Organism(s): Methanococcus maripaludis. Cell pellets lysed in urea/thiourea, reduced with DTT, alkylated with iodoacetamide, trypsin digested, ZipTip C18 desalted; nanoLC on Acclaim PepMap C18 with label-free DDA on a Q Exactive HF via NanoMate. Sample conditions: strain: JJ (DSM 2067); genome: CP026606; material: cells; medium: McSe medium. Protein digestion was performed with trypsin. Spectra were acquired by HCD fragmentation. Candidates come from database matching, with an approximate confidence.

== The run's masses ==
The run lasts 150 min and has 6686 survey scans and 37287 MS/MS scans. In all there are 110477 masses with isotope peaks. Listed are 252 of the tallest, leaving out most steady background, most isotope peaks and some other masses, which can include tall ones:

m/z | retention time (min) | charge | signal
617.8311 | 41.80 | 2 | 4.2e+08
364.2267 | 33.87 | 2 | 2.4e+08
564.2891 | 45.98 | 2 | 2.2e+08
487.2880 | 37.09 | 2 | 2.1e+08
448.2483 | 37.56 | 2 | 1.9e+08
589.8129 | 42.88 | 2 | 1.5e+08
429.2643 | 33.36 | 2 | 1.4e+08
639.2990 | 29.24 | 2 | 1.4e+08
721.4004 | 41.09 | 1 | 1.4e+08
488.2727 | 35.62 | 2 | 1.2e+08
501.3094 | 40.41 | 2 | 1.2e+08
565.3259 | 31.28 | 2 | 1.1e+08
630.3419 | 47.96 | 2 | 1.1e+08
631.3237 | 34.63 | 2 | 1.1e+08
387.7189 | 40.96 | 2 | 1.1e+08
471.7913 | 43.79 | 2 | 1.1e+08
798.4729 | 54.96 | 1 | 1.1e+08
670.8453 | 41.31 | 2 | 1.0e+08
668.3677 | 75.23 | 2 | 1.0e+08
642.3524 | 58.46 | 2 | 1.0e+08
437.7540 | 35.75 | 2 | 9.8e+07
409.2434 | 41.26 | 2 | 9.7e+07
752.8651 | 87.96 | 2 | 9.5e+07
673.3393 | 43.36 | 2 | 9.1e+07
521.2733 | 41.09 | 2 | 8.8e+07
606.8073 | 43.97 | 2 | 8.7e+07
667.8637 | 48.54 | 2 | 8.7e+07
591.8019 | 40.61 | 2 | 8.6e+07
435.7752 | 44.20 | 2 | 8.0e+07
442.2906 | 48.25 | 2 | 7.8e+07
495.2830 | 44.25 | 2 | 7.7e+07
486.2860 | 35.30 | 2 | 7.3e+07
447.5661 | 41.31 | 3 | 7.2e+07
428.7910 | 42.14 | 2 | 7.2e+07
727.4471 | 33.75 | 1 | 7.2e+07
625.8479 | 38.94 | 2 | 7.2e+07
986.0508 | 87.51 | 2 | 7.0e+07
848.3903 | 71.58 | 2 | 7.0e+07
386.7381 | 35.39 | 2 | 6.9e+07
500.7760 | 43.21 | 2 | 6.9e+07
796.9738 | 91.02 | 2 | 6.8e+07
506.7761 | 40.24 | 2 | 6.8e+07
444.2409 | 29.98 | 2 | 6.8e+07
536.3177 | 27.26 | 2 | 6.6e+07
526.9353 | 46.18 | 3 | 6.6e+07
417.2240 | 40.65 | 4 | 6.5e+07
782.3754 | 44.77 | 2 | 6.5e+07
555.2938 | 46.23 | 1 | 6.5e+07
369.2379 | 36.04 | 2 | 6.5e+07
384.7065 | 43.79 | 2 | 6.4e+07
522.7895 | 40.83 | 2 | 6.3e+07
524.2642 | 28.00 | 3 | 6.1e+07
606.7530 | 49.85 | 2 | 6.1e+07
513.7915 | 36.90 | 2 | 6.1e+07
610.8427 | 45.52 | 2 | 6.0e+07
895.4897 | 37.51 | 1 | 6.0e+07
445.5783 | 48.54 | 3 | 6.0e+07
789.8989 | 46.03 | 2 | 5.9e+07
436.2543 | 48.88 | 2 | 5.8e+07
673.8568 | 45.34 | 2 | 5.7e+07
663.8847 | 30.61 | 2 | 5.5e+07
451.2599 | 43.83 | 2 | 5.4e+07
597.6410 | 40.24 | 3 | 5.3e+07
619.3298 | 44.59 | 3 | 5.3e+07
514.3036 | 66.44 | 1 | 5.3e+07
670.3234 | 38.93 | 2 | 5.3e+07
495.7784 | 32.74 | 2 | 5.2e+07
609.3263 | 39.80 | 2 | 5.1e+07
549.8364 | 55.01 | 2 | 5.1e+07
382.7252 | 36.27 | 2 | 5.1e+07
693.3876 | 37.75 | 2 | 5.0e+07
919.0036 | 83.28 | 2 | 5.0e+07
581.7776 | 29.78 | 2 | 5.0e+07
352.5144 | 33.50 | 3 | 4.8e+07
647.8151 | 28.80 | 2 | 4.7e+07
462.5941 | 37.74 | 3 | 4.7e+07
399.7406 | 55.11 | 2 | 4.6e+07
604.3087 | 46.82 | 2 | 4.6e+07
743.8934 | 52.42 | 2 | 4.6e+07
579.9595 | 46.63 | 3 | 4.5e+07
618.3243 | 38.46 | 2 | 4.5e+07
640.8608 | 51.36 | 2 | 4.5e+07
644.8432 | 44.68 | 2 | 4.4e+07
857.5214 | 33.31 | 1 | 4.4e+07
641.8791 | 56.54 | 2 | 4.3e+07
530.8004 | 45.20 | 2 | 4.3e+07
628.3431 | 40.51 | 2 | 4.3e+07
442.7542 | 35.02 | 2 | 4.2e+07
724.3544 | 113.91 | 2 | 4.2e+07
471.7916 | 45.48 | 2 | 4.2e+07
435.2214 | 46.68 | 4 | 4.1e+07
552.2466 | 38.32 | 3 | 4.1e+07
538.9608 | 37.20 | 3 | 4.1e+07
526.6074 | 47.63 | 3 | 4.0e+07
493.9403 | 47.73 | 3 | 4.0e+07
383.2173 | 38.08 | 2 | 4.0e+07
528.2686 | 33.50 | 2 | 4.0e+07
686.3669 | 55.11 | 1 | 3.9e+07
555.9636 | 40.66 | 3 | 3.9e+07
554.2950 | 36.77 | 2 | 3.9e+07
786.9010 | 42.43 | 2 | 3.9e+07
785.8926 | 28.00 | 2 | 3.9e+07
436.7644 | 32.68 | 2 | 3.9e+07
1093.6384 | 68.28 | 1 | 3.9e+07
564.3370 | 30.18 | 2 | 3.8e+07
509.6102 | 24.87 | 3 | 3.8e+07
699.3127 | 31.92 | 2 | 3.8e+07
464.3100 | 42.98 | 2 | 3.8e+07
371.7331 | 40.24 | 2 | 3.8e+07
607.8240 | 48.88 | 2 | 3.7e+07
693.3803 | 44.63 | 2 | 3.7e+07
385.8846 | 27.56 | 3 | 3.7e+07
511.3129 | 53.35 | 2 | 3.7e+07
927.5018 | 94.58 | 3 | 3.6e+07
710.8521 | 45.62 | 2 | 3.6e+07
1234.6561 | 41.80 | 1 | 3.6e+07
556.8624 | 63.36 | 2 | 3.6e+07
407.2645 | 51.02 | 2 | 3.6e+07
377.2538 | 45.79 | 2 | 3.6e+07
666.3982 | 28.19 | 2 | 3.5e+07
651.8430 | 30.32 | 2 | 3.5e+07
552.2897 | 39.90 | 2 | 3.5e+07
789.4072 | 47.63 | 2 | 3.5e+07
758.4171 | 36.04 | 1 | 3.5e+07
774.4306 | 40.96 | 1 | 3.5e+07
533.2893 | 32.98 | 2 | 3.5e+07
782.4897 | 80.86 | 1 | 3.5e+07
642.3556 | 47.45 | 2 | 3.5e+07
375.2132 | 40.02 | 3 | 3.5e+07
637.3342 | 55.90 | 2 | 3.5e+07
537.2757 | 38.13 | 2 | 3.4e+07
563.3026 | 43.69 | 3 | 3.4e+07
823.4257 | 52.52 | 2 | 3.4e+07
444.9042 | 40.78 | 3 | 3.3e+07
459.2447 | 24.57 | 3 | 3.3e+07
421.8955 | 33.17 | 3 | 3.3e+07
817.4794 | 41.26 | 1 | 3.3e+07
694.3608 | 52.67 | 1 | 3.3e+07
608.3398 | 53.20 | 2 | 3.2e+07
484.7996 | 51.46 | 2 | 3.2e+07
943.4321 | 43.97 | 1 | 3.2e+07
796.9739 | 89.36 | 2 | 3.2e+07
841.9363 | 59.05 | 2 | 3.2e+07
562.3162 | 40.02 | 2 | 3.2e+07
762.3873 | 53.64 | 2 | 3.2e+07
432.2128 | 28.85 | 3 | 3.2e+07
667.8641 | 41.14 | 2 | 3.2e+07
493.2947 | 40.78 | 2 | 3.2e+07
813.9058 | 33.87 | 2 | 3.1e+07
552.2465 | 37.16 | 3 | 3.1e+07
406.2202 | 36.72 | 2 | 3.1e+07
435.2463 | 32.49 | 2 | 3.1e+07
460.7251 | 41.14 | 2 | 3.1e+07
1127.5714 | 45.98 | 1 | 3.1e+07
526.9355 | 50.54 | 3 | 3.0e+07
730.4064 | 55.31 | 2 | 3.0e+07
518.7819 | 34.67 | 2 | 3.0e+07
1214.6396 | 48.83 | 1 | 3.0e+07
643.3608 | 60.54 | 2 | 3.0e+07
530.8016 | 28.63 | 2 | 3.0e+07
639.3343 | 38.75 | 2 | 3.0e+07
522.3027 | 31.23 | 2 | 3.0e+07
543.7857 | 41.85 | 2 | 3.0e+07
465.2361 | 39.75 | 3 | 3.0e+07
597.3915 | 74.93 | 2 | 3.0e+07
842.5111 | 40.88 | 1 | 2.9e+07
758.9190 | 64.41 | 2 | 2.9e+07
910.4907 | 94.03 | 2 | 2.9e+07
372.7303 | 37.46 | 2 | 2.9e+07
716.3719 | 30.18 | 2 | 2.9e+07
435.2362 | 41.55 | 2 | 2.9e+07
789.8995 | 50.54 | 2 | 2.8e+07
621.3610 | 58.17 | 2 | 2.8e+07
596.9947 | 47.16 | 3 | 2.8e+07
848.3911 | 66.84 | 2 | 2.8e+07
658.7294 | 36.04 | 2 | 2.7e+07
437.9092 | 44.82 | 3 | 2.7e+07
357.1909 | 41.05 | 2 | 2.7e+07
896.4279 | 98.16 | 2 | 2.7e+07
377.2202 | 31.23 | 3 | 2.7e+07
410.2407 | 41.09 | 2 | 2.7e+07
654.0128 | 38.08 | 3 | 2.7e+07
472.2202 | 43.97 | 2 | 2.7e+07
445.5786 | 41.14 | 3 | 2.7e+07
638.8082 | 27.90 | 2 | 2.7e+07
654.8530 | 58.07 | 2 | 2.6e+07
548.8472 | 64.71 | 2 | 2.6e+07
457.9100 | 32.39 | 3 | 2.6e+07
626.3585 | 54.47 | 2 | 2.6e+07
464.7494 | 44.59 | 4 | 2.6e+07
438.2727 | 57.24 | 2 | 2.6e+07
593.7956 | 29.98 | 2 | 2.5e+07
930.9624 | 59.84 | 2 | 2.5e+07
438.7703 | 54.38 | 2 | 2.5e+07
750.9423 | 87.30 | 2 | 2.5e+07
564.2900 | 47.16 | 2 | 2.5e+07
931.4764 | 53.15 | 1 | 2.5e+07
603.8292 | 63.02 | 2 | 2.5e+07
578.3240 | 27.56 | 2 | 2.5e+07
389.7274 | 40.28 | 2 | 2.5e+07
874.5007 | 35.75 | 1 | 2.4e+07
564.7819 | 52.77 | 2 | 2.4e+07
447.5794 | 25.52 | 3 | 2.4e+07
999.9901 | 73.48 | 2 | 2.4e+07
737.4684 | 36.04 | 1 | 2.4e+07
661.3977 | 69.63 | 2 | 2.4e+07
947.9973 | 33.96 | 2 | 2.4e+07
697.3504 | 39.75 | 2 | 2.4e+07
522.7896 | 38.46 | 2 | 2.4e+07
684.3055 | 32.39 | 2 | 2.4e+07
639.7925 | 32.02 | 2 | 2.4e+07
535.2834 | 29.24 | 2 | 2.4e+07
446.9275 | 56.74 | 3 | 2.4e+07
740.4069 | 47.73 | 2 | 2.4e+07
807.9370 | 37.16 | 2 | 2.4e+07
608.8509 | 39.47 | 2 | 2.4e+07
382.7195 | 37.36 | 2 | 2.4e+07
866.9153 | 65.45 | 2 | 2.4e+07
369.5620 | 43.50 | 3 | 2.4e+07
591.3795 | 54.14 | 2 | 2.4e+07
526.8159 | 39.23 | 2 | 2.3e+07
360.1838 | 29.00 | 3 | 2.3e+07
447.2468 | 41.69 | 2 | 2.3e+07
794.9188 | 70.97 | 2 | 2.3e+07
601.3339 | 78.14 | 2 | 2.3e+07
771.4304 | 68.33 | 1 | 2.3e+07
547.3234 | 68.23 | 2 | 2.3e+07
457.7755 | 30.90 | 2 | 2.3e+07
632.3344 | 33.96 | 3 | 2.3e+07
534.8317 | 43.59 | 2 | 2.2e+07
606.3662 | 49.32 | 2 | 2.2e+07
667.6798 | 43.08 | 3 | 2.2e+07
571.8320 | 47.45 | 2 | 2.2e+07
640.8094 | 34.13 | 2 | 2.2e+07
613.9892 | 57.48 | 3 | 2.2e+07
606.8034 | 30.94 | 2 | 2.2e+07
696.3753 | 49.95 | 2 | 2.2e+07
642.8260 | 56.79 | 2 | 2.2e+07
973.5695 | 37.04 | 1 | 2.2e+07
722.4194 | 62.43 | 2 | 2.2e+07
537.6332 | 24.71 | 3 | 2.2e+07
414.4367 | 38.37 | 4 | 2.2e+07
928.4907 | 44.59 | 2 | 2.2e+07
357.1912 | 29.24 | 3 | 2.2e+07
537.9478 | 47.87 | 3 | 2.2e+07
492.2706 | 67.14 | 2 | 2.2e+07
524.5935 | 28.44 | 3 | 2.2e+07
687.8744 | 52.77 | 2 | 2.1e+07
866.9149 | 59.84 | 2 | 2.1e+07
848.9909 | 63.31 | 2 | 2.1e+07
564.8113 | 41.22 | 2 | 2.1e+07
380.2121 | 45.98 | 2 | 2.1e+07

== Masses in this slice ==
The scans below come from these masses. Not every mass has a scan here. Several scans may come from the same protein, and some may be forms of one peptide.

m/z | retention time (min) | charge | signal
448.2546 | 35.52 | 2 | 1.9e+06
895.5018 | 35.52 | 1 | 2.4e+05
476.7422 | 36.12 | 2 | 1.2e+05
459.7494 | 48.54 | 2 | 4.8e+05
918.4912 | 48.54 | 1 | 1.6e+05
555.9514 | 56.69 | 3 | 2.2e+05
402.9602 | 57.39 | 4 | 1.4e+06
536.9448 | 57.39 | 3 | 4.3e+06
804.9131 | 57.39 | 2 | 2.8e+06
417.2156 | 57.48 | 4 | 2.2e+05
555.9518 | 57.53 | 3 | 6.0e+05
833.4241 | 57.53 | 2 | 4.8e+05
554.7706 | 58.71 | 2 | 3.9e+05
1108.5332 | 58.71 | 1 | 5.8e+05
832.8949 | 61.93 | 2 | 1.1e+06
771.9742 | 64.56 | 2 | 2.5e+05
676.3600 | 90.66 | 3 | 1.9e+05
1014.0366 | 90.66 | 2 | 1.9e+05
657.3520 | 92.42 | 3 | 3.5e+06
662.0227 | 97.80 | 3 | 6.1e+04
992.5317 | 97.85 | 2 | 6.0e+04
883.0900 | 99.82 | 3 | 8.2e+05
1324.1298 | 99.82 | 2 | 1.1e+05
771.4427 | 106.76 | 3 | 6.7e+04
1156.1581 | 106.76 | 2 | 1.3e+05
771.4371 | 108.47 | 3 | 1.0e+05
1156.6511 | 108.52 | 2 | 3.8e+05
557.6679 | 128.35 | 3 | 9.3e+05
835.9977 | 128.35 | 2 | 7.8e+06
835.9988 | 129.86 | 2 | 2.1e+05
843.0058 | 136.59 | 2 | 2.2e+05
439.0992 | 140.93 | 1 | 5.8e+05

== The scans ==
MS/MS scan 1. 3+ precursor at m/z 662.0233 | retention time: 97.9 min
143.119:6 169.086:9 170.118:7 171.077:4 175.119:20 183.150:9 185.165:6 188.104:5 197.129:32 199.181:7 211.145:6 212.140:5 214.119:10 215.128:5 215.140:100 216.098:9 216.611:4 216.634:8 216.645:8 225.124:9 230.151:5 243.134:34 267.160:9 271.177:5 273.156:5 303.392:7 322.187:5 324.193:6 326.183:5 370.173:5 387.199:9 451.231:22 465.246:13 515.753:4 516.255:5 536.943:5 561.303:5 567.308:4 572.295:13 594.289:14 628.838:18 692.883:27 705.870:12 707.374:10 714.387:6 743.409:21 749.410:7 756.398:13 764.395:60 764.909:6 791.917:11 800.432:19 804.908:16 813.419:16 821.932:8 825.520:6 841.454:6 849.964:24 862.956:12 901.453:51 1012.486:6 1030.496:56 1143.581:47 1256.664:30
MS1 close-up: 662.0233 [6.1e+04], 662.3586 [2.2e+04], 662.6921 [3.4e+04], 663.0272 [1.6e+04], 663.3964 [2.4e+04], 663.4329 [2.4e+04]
Matched peaks: y1+ 175.119 | y2+ 322.187 | y3+ 451.231 | y11++ 714.387 | y12++ 764.909 | y13++ 821.932 | b2+ 243.134 | y11-NH3++ 705.870 | y12-NH3++ 756.398 | y13-NH3++ 813.419 | y14-NH3++ 862.956 | b2-H2O+ 225.124 | b3-H2O+ 324.193 | a2+ 215.140
Proposed peptide: EIVNTKLIEH[Carbamidomethyl]GLEEFR
Certainty: 20%
Other contenders: EIVNTKLIEHGLE[Carbamidomethyl]EFR (confidence 5%); EIVNTKLIE[Carbamidomethyl]HGLEEFR (confidence 5%)
Protein: Ribonucleoside-triphosphate reductase (nrdD, A0A2L1CA64), if the peptide is right

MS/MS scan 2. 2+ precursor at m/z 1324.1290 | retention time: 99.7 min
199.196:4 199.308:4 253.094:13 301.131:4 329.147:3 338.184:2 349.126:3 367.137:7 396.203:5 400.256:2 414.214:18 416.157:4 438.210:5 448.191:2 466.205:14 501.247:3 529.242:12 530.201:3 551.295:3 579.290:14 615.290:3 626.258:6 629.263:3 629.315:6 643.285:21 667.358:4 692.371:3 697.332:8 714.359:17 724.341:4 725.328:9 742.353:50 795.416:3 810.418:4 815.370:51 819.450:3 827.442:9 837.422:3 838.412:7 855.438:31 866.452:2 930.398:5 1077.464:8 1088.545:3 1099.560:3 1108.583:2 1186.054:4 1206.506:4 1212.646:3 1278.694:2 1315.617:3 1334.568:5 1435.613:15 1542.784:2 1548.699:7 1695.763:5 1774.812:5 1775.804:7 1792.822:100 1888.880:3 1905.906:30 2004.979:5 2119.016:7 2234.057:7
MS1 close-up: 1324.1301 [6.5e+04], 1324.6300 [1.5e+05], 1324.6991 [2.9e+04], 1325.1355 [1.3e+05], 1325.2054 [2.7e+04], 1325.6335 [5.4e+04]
Matched peaks: y2+ 338.184 | y3+ 501.247 | y6+ 815.370 | y7+ 930.398 | y8+ 1077.464 | y9+ 1206.506 | y10+ 1334.568 | y11+ 1435.613 | y12+ 1548.699 | y13+ 1695.763 | y14+ 1792.822 | y15+ 1905.906 | y16+ 2004.979 | y17+ 2119.016 | y18+ 2234.057 | y19++ 1186.054 | b3+ 414.214 | b4+ 529.242 | b5+ 643.285 | b6+ 742.353 | b7+ 855.438 | b9+ 1099.560 | b10+ 1212.646 | y14-H2O+ 1774.812 | y14-NH3+ 1775.804 | y15-NH3+ 1888.880 | b3-H2O+ 396.203 | b5-NH3+ 626.258 | b6-H2O+ 724.341 | b6-NH3+ 725.328 | b7-H2O+ 837.422 | b7-NH3+ 838.412 | a5+ 615.290 | a6+ 714.359 | a7+ 827.442 | parent-NH3++ 1315.617 | int(HD) 253.094 | int(YH) 301.131 | int(DNV) 329.147 | int(HDN) 367.137 | int(YHD) 416.157 | int(HDNV) 466.205 | int(YHDN) 530.201
Proposed peptide: LYHDNVLPFLTQEFDGEQYYR
Certainty: 99%
Protein: Ribonucleoside-triphosphate reductase (nrdD, A0A2L1CA64)

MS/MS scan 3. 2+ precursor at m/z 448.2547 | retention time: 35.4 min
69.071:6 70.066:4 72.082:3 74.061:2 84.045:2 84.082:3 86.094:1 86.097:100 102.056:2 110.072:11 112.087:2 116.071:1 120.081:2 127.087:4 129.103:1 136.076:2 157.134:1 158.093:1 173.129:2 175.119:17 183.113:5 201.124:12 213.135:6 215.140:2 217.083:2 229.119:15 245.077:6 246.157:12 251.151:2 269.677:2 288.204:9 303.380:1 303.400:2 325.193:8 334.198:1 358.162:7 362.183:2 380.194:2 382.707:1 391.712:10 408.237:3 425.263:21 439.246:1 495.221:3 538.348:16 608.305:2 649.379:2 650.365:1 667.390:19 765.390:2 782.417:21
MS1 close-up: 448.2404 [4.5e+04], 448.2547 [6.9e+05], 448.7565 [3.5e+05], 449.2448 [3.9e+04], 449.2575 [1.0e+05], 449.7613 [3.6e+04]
Matched peaks: y1+ 175.119 | y2+ 288.204 | y3+ 425.263 | y4+ 538.348 | y4++ 269.677 | y5+ 667.390 | y5++ 334.198 | y6+ 782.417 | y6++ 391.712 | b2+ 229.119 | b3+ 358.162 | b5+ 608.305 | y1-NH3+ 158.093 | y3-NH3+ 408.237 | y5-H2O+ 649.379 | y5-NH3+ 650.365 | y5-H2O++ 325.193 | y6-NH3+ 765.390 | y6-H2O++ 382.707 | a2+ 201.124 | parent-H2O++ 439.246 | int(DE-CO) 217.083 | int(DE) 245.077 | int(IH) 251.151 | int(EIH-H2O) 362.183 | int(EIH) 380.194 | int(DEIH) 495.221 | immonium E-H2O 84.045 | immonium L/I 86.097 | immonium E 102.056 | immonium H 110.072 | immonium R-NH3 112.087
Proposed peptide: IDEIHIR
Certainty: 99%
Protein: Chorismate-pyruvate lyase (HNP94_001276, A0A2L1C960)

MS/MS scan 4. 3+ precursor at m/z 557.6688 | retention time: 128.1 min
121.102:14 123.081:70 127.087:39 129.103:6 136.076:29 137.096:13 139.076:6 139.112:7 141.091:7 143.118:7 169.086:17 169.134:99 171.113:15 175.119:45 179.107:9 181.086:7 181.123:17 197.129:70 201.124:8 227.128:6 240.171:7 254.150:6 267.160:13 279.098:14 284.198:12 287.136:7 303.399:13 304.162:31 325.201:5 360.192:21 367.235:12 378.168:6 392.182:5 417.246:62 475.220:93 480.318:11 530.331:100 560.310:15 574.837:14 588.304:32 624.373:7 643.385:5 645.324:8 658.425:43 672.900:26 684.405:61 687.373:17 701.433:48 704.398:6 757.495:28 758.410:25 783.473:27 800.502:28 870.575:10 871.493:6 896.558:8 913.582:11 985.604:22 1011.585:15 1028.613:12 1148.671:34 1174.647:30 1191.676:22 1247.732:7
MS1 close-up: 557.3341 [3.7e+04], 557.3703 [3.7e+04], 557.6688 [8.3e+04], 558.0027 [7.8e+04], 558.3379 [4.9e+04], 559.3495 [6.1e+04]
Matched peaks: y1+ 175.119 | y2+ 304.162 | y3+ 417.246 | y4+ 530.331 | y5+ 701.433 | y6+ 800.502 | y7+ 913.582 | y8+ 1028.613 | y9+ 1191.676 | b2+ 171.113 | b3+ 284.198 | b5+ 480.318 | b6+ 643.385 | b7+ 758.410 | b8+ 871.493 | y2-NH3+ 287.136 | y6-NH3+ 783.473 | y7-NH3+ 896.558 | y8-NH3+ 1011.585 | y9-NH3+ 1174.647 | a2+ 143.118 | int(PV-CO) 169.134 | int(PV) 197.129 | int(YD) 279.098 | int(PVY) 360.192 | int(GIPV) 367.235 | int(VYD) 378.168 | int(YDI) 392.182 | int(PVYD) 475.220 | int(PVYDI) 588.304 | int(PVYDIV) 687.373 | immonium Y 136.076
Proposed peptide: LGIPVYDIVK[Carbamyl]LIER
Certainty: 90%
Protein: Ribonucleoside-triphosphate reductase (nrdD, A0A2L1CA64)

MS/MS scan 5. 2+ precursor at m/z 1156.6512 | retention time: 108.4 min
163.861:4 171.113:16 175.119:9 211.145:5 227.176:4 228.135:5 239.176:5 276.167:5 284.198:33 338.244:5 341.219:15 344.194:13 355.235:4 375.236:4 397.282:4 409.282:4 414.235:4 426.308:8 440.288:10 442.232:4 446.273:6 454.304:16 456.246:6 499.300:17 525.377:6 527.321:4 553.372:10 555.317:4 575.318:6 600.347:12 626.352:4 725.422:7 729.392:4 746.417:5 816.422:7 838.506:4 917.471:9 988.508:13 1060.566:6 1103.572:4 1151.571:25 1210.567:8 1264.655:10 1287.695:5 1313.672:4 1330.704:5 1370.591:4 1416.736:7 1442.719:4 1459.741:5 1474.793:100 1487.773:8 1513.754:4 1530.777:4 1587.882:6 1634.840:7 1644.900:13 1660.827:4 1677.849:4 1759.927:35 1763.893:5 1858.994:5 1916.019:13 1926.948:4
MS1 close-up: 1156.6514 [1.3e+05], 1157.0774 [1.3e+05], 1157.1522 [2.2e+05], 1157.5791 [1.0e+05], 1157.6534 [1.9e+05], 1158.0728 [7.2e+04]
Matched peaks: y1+ 175.119 | y4+ 499.300 | y5+ 600.347 | y6+ 729.392 | y7+ 816.422 | y8+ 917.471 | y9+ 988.508 | y10+ 1151.571 | y11+ 1264.655 | y13+ 1474.793 | y14+ 1587.882 | y15+ 1644.900 | y16+ 1759.927 | y17+ 1858.994 | y18+ 1916.019 | b2+ 171.113 | b3+ 284.198 | b4+ 397.282 | b5+ 454.304 | b6+ 553.372 | b8+ 725.422 | b9+ 838.506 | a5+ 426.308 | a6+ 525.377 | int(IP) 211.145 | int(LL) 227.176 | int(LN) 228.135
Proposed peptide: AVLLGVN[Deamidated]GIPLIYATSETPLNR
Certainty: 99%
Protein: Chorismate-pyruvate lyase (HNP94_001276, A0A2L1C960)

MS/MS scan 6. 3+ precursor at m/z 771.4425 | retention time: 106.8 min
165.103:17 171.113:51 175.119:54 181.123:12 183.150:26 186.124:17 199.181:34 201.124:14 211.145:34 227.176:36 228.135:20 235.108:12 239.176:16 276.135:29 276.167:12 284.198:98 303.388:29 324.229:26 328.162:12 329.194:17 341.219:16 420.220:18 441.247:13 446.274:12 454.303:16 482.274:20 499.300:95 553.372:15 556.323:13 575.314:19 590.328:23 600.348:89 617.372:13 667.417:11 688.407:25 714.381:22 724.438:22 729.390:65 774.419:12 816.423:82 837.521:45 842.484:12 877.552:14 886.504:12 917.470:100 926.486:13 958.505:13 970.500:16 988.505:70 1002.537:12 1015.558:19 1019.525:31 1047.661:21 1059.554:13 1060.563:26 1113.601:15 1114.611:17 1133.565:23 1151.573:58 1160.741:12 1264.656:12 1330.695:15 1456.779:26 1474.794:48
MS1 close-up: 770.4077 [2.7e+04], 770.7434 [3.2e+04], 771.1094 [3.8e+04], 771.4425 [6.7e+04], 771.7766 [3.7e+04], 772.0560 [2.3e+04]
Matched peaks: y1+ 175.119 | y4+ 499.300 | y5+ 600.348 | y6+ 729.390 | y7+ 816.423 | y8+ 917.470 | y9+ 988.505 | y10+ 1151.573 | y11+ 1264.656 | y13+ 1474.794 | b2+ 171.113 | b3+ 284.198 | b5+ 454.303 | b6+ 553.372 | b7+ 667.417 | b8+ 724.438 | b9+ 837.521 | b11+ 1047.661 | b12+ 1160.741 | y4-NH3+ 482.274 | y9-H2O+ 970.500 | y10-H2O+ 1133.565 | y13-H2O+ 1456.779 | int(IP-CO) 183.150 | int(LL-CO) 199.181 | int(IP) 211.145 | int(LL) 227.176 | int(LN) 228.135 | int(YA) 235.108 | int(IPL) 324.229 | int(GVNG) 328.162
Proposed peptide: AVLLGVNGIPLIYATSETPLNR via the M+1 peak
Certainty: 99%
Protein: Chorismate-pyruvate lyase (HNP94_001276, A0A2L1C960)

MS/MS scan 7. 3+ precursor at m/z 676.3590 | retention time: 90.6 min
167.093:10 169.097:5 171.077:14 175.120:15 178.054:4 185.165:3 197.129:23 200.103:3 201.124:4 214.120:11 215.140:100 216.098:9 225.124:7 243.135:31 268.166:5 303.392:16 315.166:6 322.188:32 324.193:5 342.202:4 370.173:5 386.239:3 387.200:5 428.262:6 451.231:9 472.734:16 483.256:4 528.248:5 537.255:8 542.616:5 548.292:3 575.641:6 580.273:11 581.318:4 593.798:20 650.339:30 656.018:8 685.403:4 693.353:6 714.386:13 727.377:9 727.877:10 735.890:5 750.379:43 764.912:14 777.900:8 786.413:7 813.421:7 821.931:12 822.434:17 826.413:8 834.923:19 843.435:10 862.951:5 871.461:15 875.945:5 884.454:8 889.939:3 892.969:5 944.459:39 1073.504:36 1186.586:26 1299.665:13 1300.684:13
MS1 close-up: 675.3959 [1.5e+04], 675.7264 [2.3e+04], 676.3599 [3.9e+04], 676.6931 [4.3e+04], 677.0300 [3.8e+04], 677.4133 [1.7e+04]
Matched peaks: y1+ 175.120 | y2+ 322.188 | y3+ 451.231 | y4+ 580.273 | y5+ 693.353 | y6+ 750.379 | y11++ 735.890 | y12++ 786.413 | y13++ 843.435 | y14++ 892.969 | b2+ 243.135 | b3+ 342.202 | y11-NH3++ 727.377 | y12-NH3++ 777.900 | y13-NH3++ 834.923 | y14-NH3++ 884.454 | b2-H2O+ 225.124 | b3-H2O+ 324.193 | a2+ 215.140 | int(VN) 214.120 | int(NT) 216.098 | int(VNT) 315.166 | y11-NH3++ isotope 727.877
Proposed peptide: EIVNTK[Succinyl]LIEHGLEEFR
Certainty: 85%
Protein: Ribonucleoside-triphosphate reductase (nrdD, A0A2L1CA64)

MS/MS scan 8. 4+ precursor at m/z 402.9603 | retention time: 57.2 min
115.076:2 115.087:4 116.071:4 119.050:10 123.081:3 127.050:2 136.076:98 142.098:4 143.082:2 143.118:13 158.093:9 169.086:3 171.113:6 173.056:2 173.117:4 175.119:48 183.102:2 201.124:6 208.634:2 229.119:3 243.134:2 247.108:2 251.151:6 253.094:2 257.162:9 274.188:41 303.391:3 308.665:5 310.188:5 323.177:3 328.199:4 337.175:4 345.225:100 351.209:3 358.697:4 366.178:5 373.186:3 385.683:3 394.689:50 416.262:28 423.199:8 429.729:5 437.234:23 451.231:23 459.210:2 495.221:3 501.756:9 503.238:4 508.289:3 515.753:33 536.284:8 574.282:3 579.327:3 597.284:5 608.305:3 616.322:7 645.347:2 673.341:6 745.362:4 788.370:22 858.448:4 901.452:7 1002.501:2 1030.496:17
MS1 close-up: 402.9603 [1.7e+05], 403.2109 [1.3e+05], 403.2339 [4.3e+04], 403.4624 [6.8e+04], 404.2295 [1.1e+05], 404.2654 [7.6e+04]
Matched peaks: y1+ 175.119 | y2+ 274.188 | y3+ 345.225 | y3++ 173.117 | y4+ 416.262 | y4++ 208.634 | y5+ 579.327 | b2+ 173.056 | b4+ 423.199 | b5+ 536.284 | b6+ 673.341 | b6++ 337.175 | b7+ 788.370 | b7++ 394.689 | b8+ 901.452 | b8++ 451.231 | b9+ 1030.496 | b9++ 515.753 | b10++ 597.284 | y1-NH3+ 158.093 | y2-NH3+ 257.162 | y3-NH3+ 328.199 | b7-H2O++ 385.683 | a5+ 508.289 | a6+ 645.347 | a9+ 1002.501 | int(AA-CO) 115.087 | int(AA) 143.082 | int(AV-CO) 143.118 | int(AV) 171.113 | int(DI-CO) 201.124 | int(DI) 229.119 | int(LE) 243.134 | int(IH) 251.151 | int(HD) 253.094 | int(DIH) 366.178 | int(HDLE) 495.221 | int(HLHD) 503.238 | immonium Y 136.076
Proposed peptide: GDIHLHDLEYAAVR
Certainty: 99%
Protein: Ribonucleoside-triphosphate reductase (nrdD, A0A2L1CA64)

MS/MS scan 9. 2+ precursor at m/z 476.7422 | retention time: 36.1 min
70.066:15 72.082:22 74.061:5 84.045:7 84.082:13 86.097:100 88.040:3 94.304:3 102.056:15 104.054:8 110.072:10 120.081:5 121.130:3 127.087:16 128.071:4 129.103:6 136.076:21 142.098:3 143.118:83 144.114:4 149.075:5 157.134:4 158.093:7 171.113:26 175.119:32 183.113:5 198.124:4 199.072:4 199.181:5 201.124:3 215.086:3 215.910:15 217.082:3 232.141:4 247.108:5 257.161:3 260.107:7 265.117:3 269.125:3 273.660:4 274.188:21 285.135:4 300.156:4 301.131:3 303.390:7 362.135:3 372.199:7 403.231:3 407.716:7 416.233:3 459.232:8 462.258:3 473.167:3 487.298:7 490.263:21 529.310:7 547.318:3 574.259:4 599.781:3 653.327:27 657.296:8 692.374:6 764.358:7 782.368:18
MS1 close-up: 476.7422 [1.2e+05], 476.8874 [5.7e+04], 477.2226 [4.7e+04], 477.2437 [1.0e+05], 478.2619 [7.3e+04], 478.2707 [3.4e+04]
Matched peaks: y1+ 175.119 | y2+ 274.188 | y3+ 403.231 | y4+ 490.263 | y5+ 653.327 | y6+ 782.368 | b2+ 171.113 | b3+ 300.156 | y1-NH3+ 158.093 | y2-NH3+ 257.161 | y6-H2O+ 764.358 | a2+ 143.118 | int(SE-H2O) 199.072 | int(SE) 217.082 | immonium V 72.082 | immonium E-H2O 84.045 | immonium L/I 86.097 | immonium E 102.056 | immonium Y 136.076
Proposed peptide: GLEYSEVR
Certainty: 99%
Protein: Ribonucleoside-triphosphate reductase (nrdD, A0A2L1CA64)

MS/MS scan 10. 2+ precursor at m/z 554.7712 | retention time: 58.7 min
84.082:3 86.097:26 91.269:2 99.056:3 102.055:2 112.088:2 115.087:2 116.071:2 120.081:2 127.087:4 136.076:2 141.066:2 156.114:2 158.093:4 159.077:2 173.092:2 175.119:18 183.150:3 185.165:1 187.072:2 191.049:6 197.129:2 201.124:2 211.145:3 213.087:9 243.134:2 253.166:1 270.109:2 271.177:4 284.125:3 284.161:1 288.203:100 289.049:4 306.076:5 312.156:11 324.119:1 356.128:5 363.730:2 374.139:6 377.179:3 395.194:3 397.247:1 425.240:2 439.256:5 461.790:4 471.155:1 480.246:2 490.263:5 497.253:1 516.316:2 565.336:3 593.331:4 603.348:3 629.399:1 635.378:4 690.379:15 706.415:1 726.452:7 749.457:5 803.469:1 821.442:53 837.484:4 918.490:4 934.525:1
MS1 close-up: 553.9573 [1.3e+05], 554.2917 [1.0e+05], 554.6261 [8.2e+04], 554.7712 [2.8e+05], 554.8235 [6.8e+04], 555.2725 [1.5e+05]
Matched peaks: y1+ 175.119 | y3+ 377.179 | y4+ 490.263 | y5+ 603.348 | y6+ 690.379 | y7+ 803.469 | y8+ 918.490 | b1+ 191.049 | b2+ 306.076 | y1-NH3+ 158.093 | immonium L/I 86.097 | immonium R-NH3 112.088
Proposed peptide: [Carbamyl]-M[Oxidation]DISIISDR
Certainty: 90%
Protein: Small ribosomal subunit protein eS24 (rps24e, P61193)

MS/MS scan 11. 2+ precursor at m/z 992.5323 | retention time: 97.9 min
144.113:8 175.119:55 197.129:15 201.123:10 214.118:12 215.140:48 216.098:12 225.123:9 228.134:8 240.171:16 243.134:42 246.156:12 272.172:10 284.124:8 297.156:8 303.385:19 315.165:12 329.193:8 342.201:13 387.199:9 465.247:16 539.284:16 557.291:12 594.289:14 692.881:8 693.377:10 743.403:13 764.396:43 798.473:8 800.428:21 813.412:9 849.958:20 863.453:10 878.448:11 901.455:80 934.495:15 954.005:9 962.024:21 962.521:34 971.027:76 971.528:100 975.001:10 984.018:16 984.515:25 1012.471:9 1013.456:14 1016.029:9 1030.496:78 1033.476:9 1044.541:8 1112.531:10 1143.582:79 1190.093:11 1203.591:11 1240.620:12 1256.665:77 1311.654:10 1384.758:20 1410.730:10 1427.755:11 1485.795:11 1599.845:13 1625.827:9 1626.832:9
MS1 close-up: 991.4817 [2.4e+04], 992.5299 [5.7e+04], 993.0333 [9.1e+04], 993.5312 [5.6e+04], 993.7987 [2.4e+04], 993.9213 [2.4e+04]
Matched peaks: y1+ 175.119 | y11+ 1427.755 | b2+ 243.134 | b3+ 342.201 | b5+ 557.291 | b7+ 798.473 | y11-NH3+ 1410.730 | y13-NH3+ 1625.827 | y13-NH3++ 813.412 | b2-H2O+ 225.123 | b5-H2O+ 539.284 | a2+ 215.140 | parent-NH3++ 984.018 | parent-NH3++ isotope 984.515 | y13-NH3+ isotope 1626.832
Proposed peptide: EIVNTKLIEH[Carbamidomethyl]GLEEFR
Certainty: 15%
Other contenders: EIVNTKLIE[Carbamidomethyl]HGLEEFR (confidence 5%); EIVNTKLIEHGLEE[Carbamidomethyl]FR (confidence 5%); EIVNTKLIEHGLE[Carbamidomethyl]EFR (confidence 5%)
Protein: Ribonucleoside-triphosphate reductase (nrdD, A0A2L1CA64), if the peptide is right

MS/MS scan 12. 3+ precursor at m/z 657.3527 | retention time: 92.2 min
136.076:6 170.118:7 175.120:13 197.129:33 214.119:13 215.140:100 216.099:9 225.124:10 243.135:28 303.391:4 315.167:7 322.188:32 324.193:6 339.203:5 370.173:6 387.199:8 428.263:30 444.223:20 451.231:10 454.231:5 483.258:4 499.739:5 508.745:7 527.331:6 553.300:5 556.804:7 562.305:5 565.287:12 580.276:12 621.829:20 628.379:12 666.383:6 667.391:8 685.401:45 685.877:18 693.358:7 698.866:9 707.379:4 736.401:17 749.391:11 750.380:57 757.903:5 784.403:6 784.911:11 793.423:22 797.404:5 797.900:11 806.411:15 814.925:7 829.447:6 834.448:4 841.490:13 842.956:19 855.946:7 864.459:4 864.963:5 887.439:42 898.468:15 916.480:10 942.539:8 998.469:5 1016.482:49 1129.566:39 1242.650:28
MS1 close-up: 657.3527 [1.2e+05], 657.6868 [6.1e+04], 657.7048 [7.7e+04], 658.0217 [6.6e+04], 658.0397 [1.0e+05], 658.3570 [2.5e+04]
Against scan 7, the neutral mass is about 57.02 Da lighter. Recurring here: scan 7's b2+, y1+, y2+, y3+, y4+, y5+ and y6+. Shifted by that mass, divided by the ion's charge: scan 7's y11++ to 707.379, y12++ to 757.903, y13++ to 814.925, y14++ to 864.459.
Matched peaks: y1+ 175.120 | y2+ 322.188 | y3+ 451.231 | y4+ 580.276 | y5+ 693.358 | y6+ 750.380 | y7+ 887.439 | y7++ 444.223 | y8+ 1016.482 | y8++ 508.745 | y9+ 1129.566 | y9++ 565.287 | y10+ 1242.650 | y10++ 621.829 | y11++ 707.379 | y12++ 757.903 | y13++ 814.925 | y14++ 864.459 | b2+ 243.135 | b15++ 898.468 | y8-H2O+ 998.469 | y8-H2O++ 499.739 | y11-NH3++ 698.866 | y12-NH3++ 749.391 | y13-NH3++ 806.411 | y14-NH3++ 855.946 | b2-H2O+ 225.124 | b3-H2O+ 324.193 | a2+ 215.140 | int(VN) 214.119 | int(NT) 216.099 | int(VNT) 315.167 | int(NTK[Carbamyl]) 387.199 | y14++ isotope 864.963
Proposed peptide: EIVNTK[Carbamyl]LIEHGLEEFR
Certainty: 80%
Protein: Ribonucleoside-triphosphate reductase (nrdD, A0A2L1CA64), if the peptide is right

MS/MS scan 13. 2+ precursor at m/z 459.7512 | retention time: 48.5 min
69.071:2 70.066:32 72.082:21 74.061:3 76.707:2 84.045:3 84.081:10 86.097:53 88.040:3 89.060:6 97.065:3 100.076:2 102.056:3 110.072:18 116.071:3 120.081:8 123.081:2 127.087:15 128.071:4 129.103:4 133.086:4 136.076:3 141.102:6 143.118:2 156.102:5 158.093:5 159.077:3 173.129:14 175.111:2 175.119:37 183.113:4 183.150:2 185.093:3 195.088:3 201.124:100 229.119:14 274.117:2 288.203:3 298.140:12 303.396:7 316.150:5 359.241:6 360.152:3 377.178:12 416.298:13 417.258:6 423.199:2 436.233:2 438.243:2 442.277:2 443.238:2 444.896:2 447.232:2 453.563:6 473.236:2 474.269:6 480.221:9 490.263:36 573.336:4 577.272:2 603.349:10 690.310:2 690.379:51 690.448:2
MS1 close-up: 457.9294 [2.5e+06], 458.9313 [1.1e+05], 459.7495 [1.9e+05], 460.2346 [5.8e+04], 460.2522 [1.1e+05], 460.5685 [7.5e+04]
Compared with scan 10, the neutral mass is about 190.04 Da lighter. The peaks in common include that scan's y1+, y3+, y4+, y5+ and y6+.
Matched peaks: y1+ 175.119 | y3+ 377.178 | y4+ 490.263 | y5+ 603.349 | y6+ 690.379 | b2+ 229.119 | b3+ 316.150 | y1-NH3+ 158.093 | y3-NH3+ 360.152 | y4-NH3+ 473.236 | b3-H2O+ 298.140 | a1+ 88.040 | a2+ 201.124 | immonium L/I 86.097
Proposed peptide: DISIISDR
Certainty: 98%
Protein: Small ribosomal subunit protein eS24 (rps24e, P61193)

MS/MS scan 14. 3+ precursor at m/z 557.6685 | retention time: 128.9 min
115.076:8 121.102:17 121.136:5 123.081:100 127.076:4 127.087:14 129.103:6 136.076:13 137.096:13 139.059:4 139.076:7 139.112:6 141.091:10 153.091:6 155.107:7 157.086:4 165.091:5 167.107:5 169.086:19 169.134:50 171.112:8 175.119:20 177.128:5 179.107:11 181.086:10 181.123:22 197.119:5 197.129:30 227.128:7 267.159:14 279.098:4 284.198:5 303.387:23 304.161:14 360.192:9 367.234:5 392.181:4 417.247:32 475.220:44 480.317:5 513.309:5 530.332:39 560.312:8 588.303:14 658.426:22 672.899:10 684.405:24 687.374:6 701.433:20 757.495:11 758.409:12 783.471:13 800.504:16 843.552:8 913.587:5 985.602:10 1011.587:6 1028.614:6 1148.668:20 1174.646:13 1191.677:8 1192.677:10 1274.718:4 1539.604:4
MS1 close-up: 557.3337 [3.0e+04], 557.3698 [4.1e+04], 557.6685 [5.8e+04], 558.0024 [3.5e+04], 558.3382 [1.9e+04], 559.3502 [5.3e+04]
The same precursor as scan 4. The peaks in common include that scan's y2+, y3+, y4+, y5+, y6+, y7+, y8+ and y9+.
Matched peaks: y1+ 175.119 | y2+ 304.161 | y3+ 417.247 | y4+ 530.332 | y5+ 701.433 | y6+ 800.504 | y7+ 913.587 | y8+ 1028.614 | y9+ 1191.677 | b2+ 171.112 | b3+ 284.198 | b5+ 480.317 | b7+ 758.409 | y4-NH3+ 513.309 | y6-NH3+ 783.471 | y8-NH3+ 1011.587 | y9-NH3+ 1174.646 | int(PVY) 360.192 | int(GIPV) 367.234 | int(YDI) 392.181 | int(PVYD) 475.220 | int(PVYDI) 588.303 | int(PVYDIV) 687.374 | immonium Y 136.076 | y9+ isotope 1192.677
Proposed peptide: LGIPVYDIVK[Carbamyl]LIER
Certainty: 90%
Protein: Ribonucleoside-triphosphate reductase (nrdD, A0A2L1CA64)

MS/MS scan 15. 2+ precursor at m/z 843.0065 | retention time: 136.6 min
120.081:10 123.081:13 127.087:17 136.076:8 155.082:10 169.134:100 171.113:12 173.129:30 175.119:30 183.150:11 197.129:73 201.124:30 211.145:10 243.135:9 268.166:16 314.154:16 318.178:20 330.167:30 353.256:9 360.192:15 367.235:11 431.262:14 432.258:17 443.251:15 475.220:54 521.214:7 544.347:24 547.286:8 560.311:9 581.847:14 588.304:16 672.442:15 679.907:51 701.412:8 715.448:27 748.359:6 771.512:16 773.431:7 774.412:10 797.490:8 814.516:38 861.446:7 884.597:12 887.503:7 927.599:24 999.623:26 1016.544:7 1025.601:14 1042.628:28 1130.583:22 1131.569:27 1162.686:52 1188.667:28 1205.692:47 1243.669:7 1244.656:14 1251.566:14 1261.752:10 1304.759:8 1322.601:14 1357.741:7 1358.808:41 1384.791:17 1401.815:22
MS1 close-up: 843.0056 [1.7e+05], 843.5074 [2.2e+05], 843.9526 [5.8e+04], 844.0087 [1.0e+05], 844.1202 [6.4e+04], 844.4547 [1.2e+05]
Matched peaks: y1+ 175.119 | y5+ 715.448 | y6+ 814.516 | y7+ 927.599 | y8+ 1042.628 | y9+ 1205.692 | y10+ 1304.759 | y11+ 1401.815 | y11++ 701.412 | b2+ 171.113 | y6-NH3+ 797.490 | y8-NH3+ 1025.601 | y9-NH3+ 1188.667 | y11-NH3+ 1384.791 | int(GIP) 268.166 | int(PVY) 360.192 | int(GIPV) 367.235 | int(PVYD) 475.220 | int(PVYDI) 588.304 | immonium Y 136.076
Proposed peptide: LGIPVYDIVKLIE[Carbamidomethyl]R
Certainty: 40%
Other contenders: LGIPVYDIVK[Carbamidomethyl]LIER (confidence 35%)
Protein: Ribonucleoside-triphosphate reductase (nrdD, A0A2L1CA64), if the peptide is right

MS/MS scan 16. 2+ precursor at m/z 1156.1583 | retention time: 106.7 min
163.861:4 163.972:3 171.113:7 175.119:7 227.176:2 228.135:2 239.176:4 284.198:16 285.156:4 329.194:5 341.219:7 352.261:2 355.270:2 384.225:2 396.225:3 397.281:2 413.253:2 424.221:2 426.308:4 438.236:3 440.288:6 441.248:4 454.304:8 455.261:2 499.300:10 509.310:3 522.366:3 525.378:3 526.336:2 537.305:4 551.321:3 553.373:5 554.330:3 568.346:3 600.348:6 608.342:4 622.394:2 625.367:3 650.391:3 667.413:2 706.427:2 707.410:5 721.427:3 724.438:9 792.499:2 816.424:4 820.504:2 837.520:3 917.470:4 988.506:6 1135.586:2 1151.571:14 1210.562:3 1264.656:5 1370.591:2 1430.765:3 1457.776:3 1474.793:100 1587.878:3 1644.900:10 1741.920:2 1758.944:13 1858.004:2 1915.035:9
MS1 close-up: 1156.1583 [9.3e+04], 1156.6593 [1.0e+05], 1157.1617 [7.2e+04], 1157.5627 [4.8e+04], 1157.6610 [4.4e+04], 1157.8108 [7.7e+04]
Against scan 5, the neutral mass is about 0.99 Da lighter. The peaks in common include scan 5's y7+, y8+, y9+, y10+, y11+, y13+, y14+ and y15+. Moved by the same mass: that scan's b8+ to 724.438, b9+ to 837.520, y16+ to 1758.944, y17+ to 1858.004, y18+ to 1915.035.
Matched peaks: y1+ 175.119 | y4+ 499.300 | y5+ 600.348 | y7+ 816.424 | y8+ 917.470 | y9+ 988.506 | y10+ 1151.571 | y11+ 1264.656 | y13+ 1474.793 | y14+ 1587.878 | y15+ 1644.900 | y16+ 1758.944 | y17+ 1858.004 | y18+ 1915.035 | b2+ 171.113 | b3+ 284.198 | b4+ 397.281 | b5+ 454.304 | b6+ 553.373 | b7+ 667.413 | b8+ 724.438 | b9+ 837.520 | y13-NH3+ 1457.776 | y16-NH3+ 1741.920 | b7-NH3+ 650.391 | b8-H2O+ 706.427 | b8-NH3+ 707.410 | a5+ 426.308 | a6+ 525.378 | int(LL) 227.176 | int(LN) 228.135 | int(NGI) 285.156 | int(LGVN) 384.225
Proposed peptide: AVLLGVNGIPLIYATSETPLNR
Certainty: 99%
Protein: Chorismate-pyruvate lyase (HNP94_001276, A0A2L1C960)

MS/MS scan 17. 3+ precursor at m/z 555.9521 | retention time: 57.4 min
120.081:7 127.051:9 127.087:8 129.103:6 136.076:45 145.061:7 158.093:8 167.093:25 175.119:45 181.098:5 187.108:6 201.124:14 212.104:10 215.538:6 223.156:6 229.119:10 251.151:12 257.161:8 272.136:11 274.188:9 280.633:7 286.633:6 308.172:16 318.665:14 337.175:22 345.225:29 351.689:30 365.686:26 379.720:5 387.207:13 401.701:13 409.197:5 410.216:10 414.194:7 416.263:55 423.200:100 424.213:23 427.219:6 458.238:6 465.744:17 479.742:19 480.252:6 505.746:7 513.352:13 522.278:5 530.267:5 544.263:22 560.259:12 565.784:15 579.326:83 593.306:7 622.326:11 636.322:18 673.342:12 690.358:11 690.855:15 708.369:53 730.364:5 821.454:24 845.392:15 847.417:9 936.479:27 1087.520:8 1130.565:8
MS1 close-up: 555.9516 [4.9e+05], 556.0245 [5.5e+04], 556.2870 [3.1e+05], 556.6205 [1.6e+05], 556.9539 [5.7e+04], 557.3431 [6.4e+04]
Relative to scan 8, the neutral mass is about 57.02 Da heavier. Shared peaks include scan 8's b4+, y1+, y2+, y3+, y4+ and y5+. Moved by the same mass, divided by the ion's charge: scan 8's b6+ to 730.364, b6++ to 365.686, b7+ to 845.392, b8++ to 479.742, b9+ to 1087.520.
Matched peaks: y1+ 175.119 | y2+ 274.188 | y3+ 345.225 | y4+ 416.263 | y5+ 579.326 | y6+ 708.369 | y7+ 821.454 | y8+ 936.479 | y9+ 1130.565 | y9++ 565.784 | y10++ 622.326 | y11++ 690.855 | b4+ 423.200 | b4++ 212.104 | b6+ 730.364 | b6++ 365.686 | b7+ 845.392 | b8++ 479.742 | b9+ 1087.520 | b9++ 544.263 | y1-NH3+ 158.093 | y2-NH3+ 257.161 | y6-H2O+ 690.358 | b7-H2O++ 414.194 | a2+ 145.061 | int(DI-CO) 201.124 | int(IH-CO) 223.156 | int(DI) 229.119 | int(IH) 251.151 | int(LH[Carbamidomethyl]) 308.172 | int(HLH[Carbamidomethyl]D) 560.259 | immonium Y 136.076
Proposed peptide: GDIHLH[Carbamidomethyl]DLEYAAVR
Certainty: 90%
Protein: Ribonucleoside-triphosphate reductase (nrdD, A0A2L1CA64)

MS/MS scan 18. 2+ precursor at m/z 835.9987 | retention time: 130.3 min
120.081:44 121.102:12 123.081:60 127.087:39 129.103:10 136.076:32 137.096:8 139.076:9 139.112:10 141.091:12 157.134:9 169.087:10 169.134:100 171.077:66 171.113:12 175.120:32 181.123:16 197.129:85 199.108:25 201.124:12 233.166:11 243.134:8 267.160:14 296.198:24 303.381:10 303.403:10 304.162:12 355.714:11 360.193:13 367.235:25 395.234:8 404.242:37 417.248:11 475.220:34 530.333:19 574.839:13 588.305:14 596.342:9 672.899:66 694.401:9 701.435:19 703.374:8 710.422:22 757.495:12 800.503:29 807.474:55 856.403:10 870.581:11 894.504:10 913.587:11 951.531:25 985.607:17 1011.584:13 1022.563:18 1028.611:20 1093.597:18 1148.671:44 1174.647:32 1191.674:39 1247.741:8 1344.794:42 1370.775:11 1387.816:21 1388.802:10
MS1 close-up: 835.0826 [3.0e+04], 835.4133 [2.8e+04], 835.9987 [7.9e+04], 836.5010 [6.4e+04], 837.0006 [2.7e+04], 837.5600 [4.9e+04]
Same neutral mass as scan 14, in a different charge state. Shared peaks include scan 14's y2+, y3+, y4+, y5+, y6+, y7+, y8+ and y9+.
Matched peaks: y1+ 175.120 | y2+ 304.162 | y3+ 417.248 | y4+ 530.333 | y5+ 701.435 | y6+ 800.503 | y7+ 913.587 | y8+ 1028.611 | y9+ 1191.674 | y9++ 596.342 | y11++ 694.401 | b2+ 171.113 | y8-NH3+ 1011.584 | y9-NH3+ 1174.647 | y11-NH3+ 1370.775 | int(PVY) 360.193 | int(GIPV) 367.235 | int(PVYD) 475.220 | int(PVYDI) 588.305 | immonium Y 136.076
Proposed peptide: LGIPVYDIVK[Carbamyl]LIER
Certainty: 90%
Protein: Ribonucleoside-triphosphate reductase (nrdD, A0A2L1CA64)

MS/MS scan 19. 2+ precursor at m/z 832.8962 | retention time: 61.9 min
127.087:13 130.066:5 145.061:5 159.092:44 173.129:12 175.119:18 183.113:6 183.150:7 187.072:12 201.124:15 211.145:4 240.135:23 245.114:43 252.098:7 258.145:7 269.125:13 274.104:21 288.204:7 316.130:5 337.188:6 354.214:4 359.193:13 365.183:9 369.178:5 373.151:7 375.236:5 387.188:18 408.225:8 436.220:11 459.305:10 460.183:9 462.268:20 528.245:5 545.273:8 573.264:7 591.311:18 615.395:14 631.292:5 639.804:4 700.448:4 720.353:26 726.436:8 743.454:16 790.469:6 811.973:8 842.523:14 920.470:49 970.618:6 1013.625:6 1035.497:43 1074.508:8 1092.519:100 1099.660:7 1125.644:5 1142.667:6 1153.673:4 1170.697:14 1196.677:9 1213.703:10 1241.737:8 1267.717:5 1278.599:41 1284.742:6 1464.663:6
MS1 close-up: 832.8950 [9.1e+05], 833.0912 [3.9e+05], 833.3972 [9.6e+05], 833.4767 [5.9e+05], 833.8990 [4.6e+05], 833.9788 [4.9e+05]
Matched peaks: y1+ 175.119 | y2+ 288.204 | y3+ 375.236 | y4+ 462.268 | y5+ 591.311 | y6+ 720.353 | y8+ 920.470 | y9+ 1035.497 | y10+ 1092.519 | y11+ 1278.599 | y11++ 639.804 | y13+ 1464.663 | b2+ 201.124 | b3+ 258.145 | b4+ 387.188 | b5+ 573.264 | y10-H2O+ 1074.508 | y11-NH3++ 631.292 | b2-H2O+ 183.113 | b3-H2O+ 240.135 | b4-H2O+ 369.178 | a2+ 173.129 | a4+ 359.193 | a5+ 545.273 | int(SG) 145.061 | int(GE) 187.072 | int(SGE) 274.104 | int(EW) 316.130 | int(GEW) 373.151 | int(SGEW) 460.183 | immonium W 159.092
Proposed peptide: LSGEWGN[Deamidated]SIEESSLR
Certainty: 99%
Protein: Ribonucleoside-triphosphate reductase (nrdD, A0A2L1CA64)

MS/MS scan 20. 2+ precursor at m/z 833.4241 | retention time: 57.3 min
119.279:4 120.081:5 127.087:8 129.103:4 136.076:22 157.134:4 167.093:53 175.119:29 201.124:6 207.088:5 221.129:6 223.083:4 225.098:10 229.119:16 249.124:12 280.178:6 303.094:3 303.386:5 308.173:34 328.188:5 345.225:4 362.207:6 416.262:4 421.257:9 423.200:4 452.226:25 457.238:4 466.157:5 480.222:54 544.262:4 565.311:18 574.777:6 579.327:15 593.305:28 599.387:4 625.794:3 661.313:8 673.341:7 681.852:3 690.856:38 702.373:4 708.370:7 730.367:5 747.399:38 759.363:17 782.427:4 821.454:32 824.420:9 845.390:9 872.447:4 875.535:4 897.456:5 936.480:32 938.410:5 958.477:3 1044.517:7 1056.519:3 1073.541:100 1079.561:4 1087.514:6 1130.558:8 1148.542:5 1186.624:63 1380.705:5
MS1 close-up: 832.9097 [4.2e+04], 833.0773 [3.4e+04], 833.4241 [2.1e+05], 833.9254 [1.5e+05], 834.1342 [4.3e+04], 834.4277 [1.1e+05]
Same neutral mass as scan 17, in a different charge state and at about the same time. A modification may sit on another residue here, which would move the fragments between the two sites. Shared peaks include scan 17's y1+, y3+, y4+, y5+, y6+, y7+, y8+ and y11++.
Matched peaks: y1+ 175.119 | y3+ 345.225 | y4+ 416.262 | y5+ 579.327 | y6+ 708.370 | y7+ 821.454 | y8+ 936.480 | y9+ 1073.541 | y10+ 1186.624 | y11+ 1380.705 | y11++ 690.856 | y12++ 747.399 | b4+ 480.222 | b5+ 593.305 | b6+ 730.367 | b7+ 845.390 | b7++ 423.200 | b8+ 958.477 | b9+ 1087.514 | b9++ 544.262 | b10++ 625.794 | b11++ 661.313 | y9-NH3+ 1056.519 | y11-H2O++ 681.852 | a4+ 452.226 | a5+ 565.311 | a6+ 702.373 | parent-H2O++ 824.420 | int(DI-CO) 201.124 | int(DI) 229.119 | int(IH[Carbamidomethyl]-CO) 280.178 | int(IH[Carbamidomethyl]) 308.173 | int(IH[Carbamidomethyl]L) 421.257 | immonium Y 136.076
Proposed peptide: GDIH[Carbamidomethyl]LHDLEYAAVR
Certainty: 75%
Protein: Ribonucleoside-triphosphate reductase (nrdD, A0A2L1CA64), if the peptide is right

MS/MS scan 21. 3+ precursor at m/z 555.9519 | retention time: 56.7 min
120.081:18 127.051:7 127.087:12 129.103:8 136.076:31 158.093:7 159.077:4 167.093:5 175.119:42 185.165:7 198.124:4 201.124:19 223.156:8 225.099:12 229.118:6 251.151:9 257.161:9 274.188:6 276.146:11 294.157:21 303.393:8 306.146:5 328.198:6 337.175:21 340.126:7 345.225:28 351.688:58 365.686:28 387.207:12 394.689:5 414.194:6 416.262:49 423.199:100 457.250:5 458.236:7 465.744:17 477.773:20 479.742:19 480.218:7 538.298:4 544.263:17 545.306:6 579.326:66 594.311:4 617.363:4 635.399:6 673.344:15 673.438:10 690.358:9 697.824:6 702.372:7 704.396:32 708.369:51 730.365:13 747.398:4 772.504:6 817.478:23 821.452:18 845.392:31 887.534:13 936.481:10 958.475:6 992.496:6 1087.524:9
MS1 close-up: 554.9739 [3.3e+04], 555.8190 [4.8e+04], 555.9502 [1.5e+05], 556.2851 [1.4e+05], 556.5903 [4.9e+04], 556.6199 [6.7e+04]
The same precursor as scan 17. A modification may sit on another residue here, which would move the fragments between the two sites. Shared peaks include that scan's y1+, y2+, y3+, y4+, y5+, y6+, y7+ and y8+.
Matched peaks: y1+ 175.119 | y2+ 274.188 | y3+ 345.225 | y4+ 416.262 | y5+ 579.326 | y6+ 708.369 | y7+ 821.452 | y8+ 936.481 | y12++ 747.398 | b4+ 480.218 | b6+ 730.365 | b6++ 365.686 | b7+ 845.392 | b7++ 423.199 | b8+ 958.475 | b8++ 479.742 | b9+ 1087.524 | b9++ 544.263 | y1-NH3+ 158.093 | y2-NH3+ 257.161 | y3-NH3+ 328.198 | y6-H2O+ 690.358 | b7-H2O++ 414.194 | a6+ 702.372 | int(DI-CO) 201.124 | int(LH-CO) 223.156 | int(DI) 229.118 | int(LH) 251.151 | int(YAA) 306.146 | immonium Y 136.076
Proposed peptide: GDIH[Carbamidomethyl]LHDLEYAAVR
Certainty: 60%
Other contenders: [Carbamidomethyl]-GDIHLHDLEYAAVR (confidence 5%)
Protein: Ribonucleoside-triphosphate reductase (nrdD, A0A2L1CA64), if the peptide is right

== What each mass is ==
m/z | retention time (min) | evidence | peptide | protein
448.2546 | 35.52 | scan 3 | IDEIHIR | Chorismate-pyruvate lyase (A0A2L1C960)
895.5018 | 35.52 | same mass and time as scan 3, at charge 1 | IDEIHIR | Chorismate-pyruvate lyase (A0A2L1C960)
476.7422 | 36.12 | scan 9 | GLEYSEVR | nrdD
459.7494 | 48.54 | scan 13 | DISIISDR | rps24e
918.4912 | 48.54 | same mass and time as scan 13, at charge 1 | DISIISDR | rps24e
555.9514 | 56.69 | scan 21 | GDIH[Carbamidomethyl]LHDLEYAAVR (uncertain) | nrdD, if the peptide is right
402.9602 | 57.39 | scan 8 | GDIHLHDLEYAAVR | nrdD
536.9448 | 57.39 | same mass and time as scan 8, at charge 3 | GDIHLHDLEYAAVR | nrdD
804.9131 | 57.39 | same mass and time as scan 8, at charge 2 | GDIHLHDLEYAAVR | nrdD
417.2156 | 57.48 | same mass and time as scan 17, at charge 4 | GDIHLH[Carbamidomethyl]DLEYAAVR | nrdD
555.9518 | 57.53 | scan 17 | GDIHLH[Carbamidomethyl]DLEYAAVR | nrdD
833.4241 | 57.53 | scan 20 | GDIH[Carbamidomethyl]LHDLEYAAVR (uncertain) | nrdD, if the peptide is right
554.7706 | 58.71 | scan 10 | [Carbamyl]-M[Oxidation]DISIISDR | rps24e
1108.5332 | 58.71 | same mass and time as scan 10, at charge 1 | [Carbamyl]-M[Oxidation]DISIISDR | rps24e
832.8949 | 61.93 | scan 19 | LSGEWGN[Deamidated]SIEESSLR | nrdD
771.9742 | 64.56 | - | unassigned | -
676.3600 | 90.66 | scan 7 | EIVNTK[Succinyl]LIEHGLEEFR | nrdD
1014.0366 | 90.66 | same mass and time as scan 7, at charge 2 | EIVNTK[Succinyl]LIEHGLEEFR | nrdD
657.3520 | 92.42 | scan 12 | EIVNTK[Carbamyl]LIEHGLEEFR (uncertain) | nrdD, if the peptide is right
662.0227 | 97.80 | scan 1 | EIVNTKLIEH[Carbamidomethyl]GLEEFR (only a guess) | nrdD, if the peptide is right
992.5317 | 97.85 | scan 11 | EIVNTKLIEH[Carbamidomethyl]GLEEFR (only a guess) | nrdD, if the peptide is right
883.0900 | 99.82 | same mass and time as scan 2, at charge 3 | LYHDNVLPFLTQEFDGEQYYR | nrdD
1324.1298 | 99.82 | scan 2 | LYHDNVLPFLTQEFDGEQYYR | nrdD
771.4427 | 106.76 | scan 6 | AVLLGVNGIPLIYATSETPLNR via the M+1 peak | Chorismate-pyruvate lyase (A0A2L1C960)
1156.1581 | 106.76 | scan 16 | AVLLGVNGIPLIYATSETPLNR | Chorismate-pyruvate lyase (A0A2L1C960)
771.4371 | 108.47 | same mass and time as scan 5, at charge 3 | AVLLGVN[Deamidated]GIPLIYATSETPLNR | Chorismate-pyruvate lyase (A0A2L1C960)
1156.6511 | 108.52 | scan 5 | AVLLGVN[Deamidated]GIPLIYATSETPLNR | Chorismate-pyruvate lyase (A0A2L1C960)
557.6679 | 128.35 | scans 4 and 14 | LGIPVYDIVK[Carbamyl]LIER | nrdD
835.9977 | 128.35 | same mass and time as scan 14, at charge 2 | LGIPVYDIVK[Carbamyl]LIER | nrdD
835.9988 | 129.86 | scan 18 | LGIPVYDIVK[Carbamyl]LIER | nrdD
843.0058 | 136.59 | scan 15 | LGIPVYDIVKLIE[Carbamidomethyl]R (only a guess) | nrdD, if the peptide is right
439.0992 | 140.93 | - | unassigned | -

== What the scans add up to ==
- Scans 2, 4, 7, 8, 9, 14, 17, 18 and 19: 6 peptides of Ribonucleoside-triphosphate reductase (nrdD, A0A2L1CA64). These scans cover residues 150-165, 171-184, 228-241, 312-319, 456-470 and 521-541 of its 770 residues. Scans 1, 11, 12, 15, 20 and 21 may belong here too.
- Scans 3, 5, 6 and 16: 2 peptides of Chorismate-pyruvate lyase (HNP94_001276, A0A2L1C960). These scans cover residues 64-92 of its 171 residues.
- Scans 10 and 13: 2 peptides of Small ribosomal subunit protein eS24 (rps24e, P61193). These scans cover residues 1-9 of its 102 residues.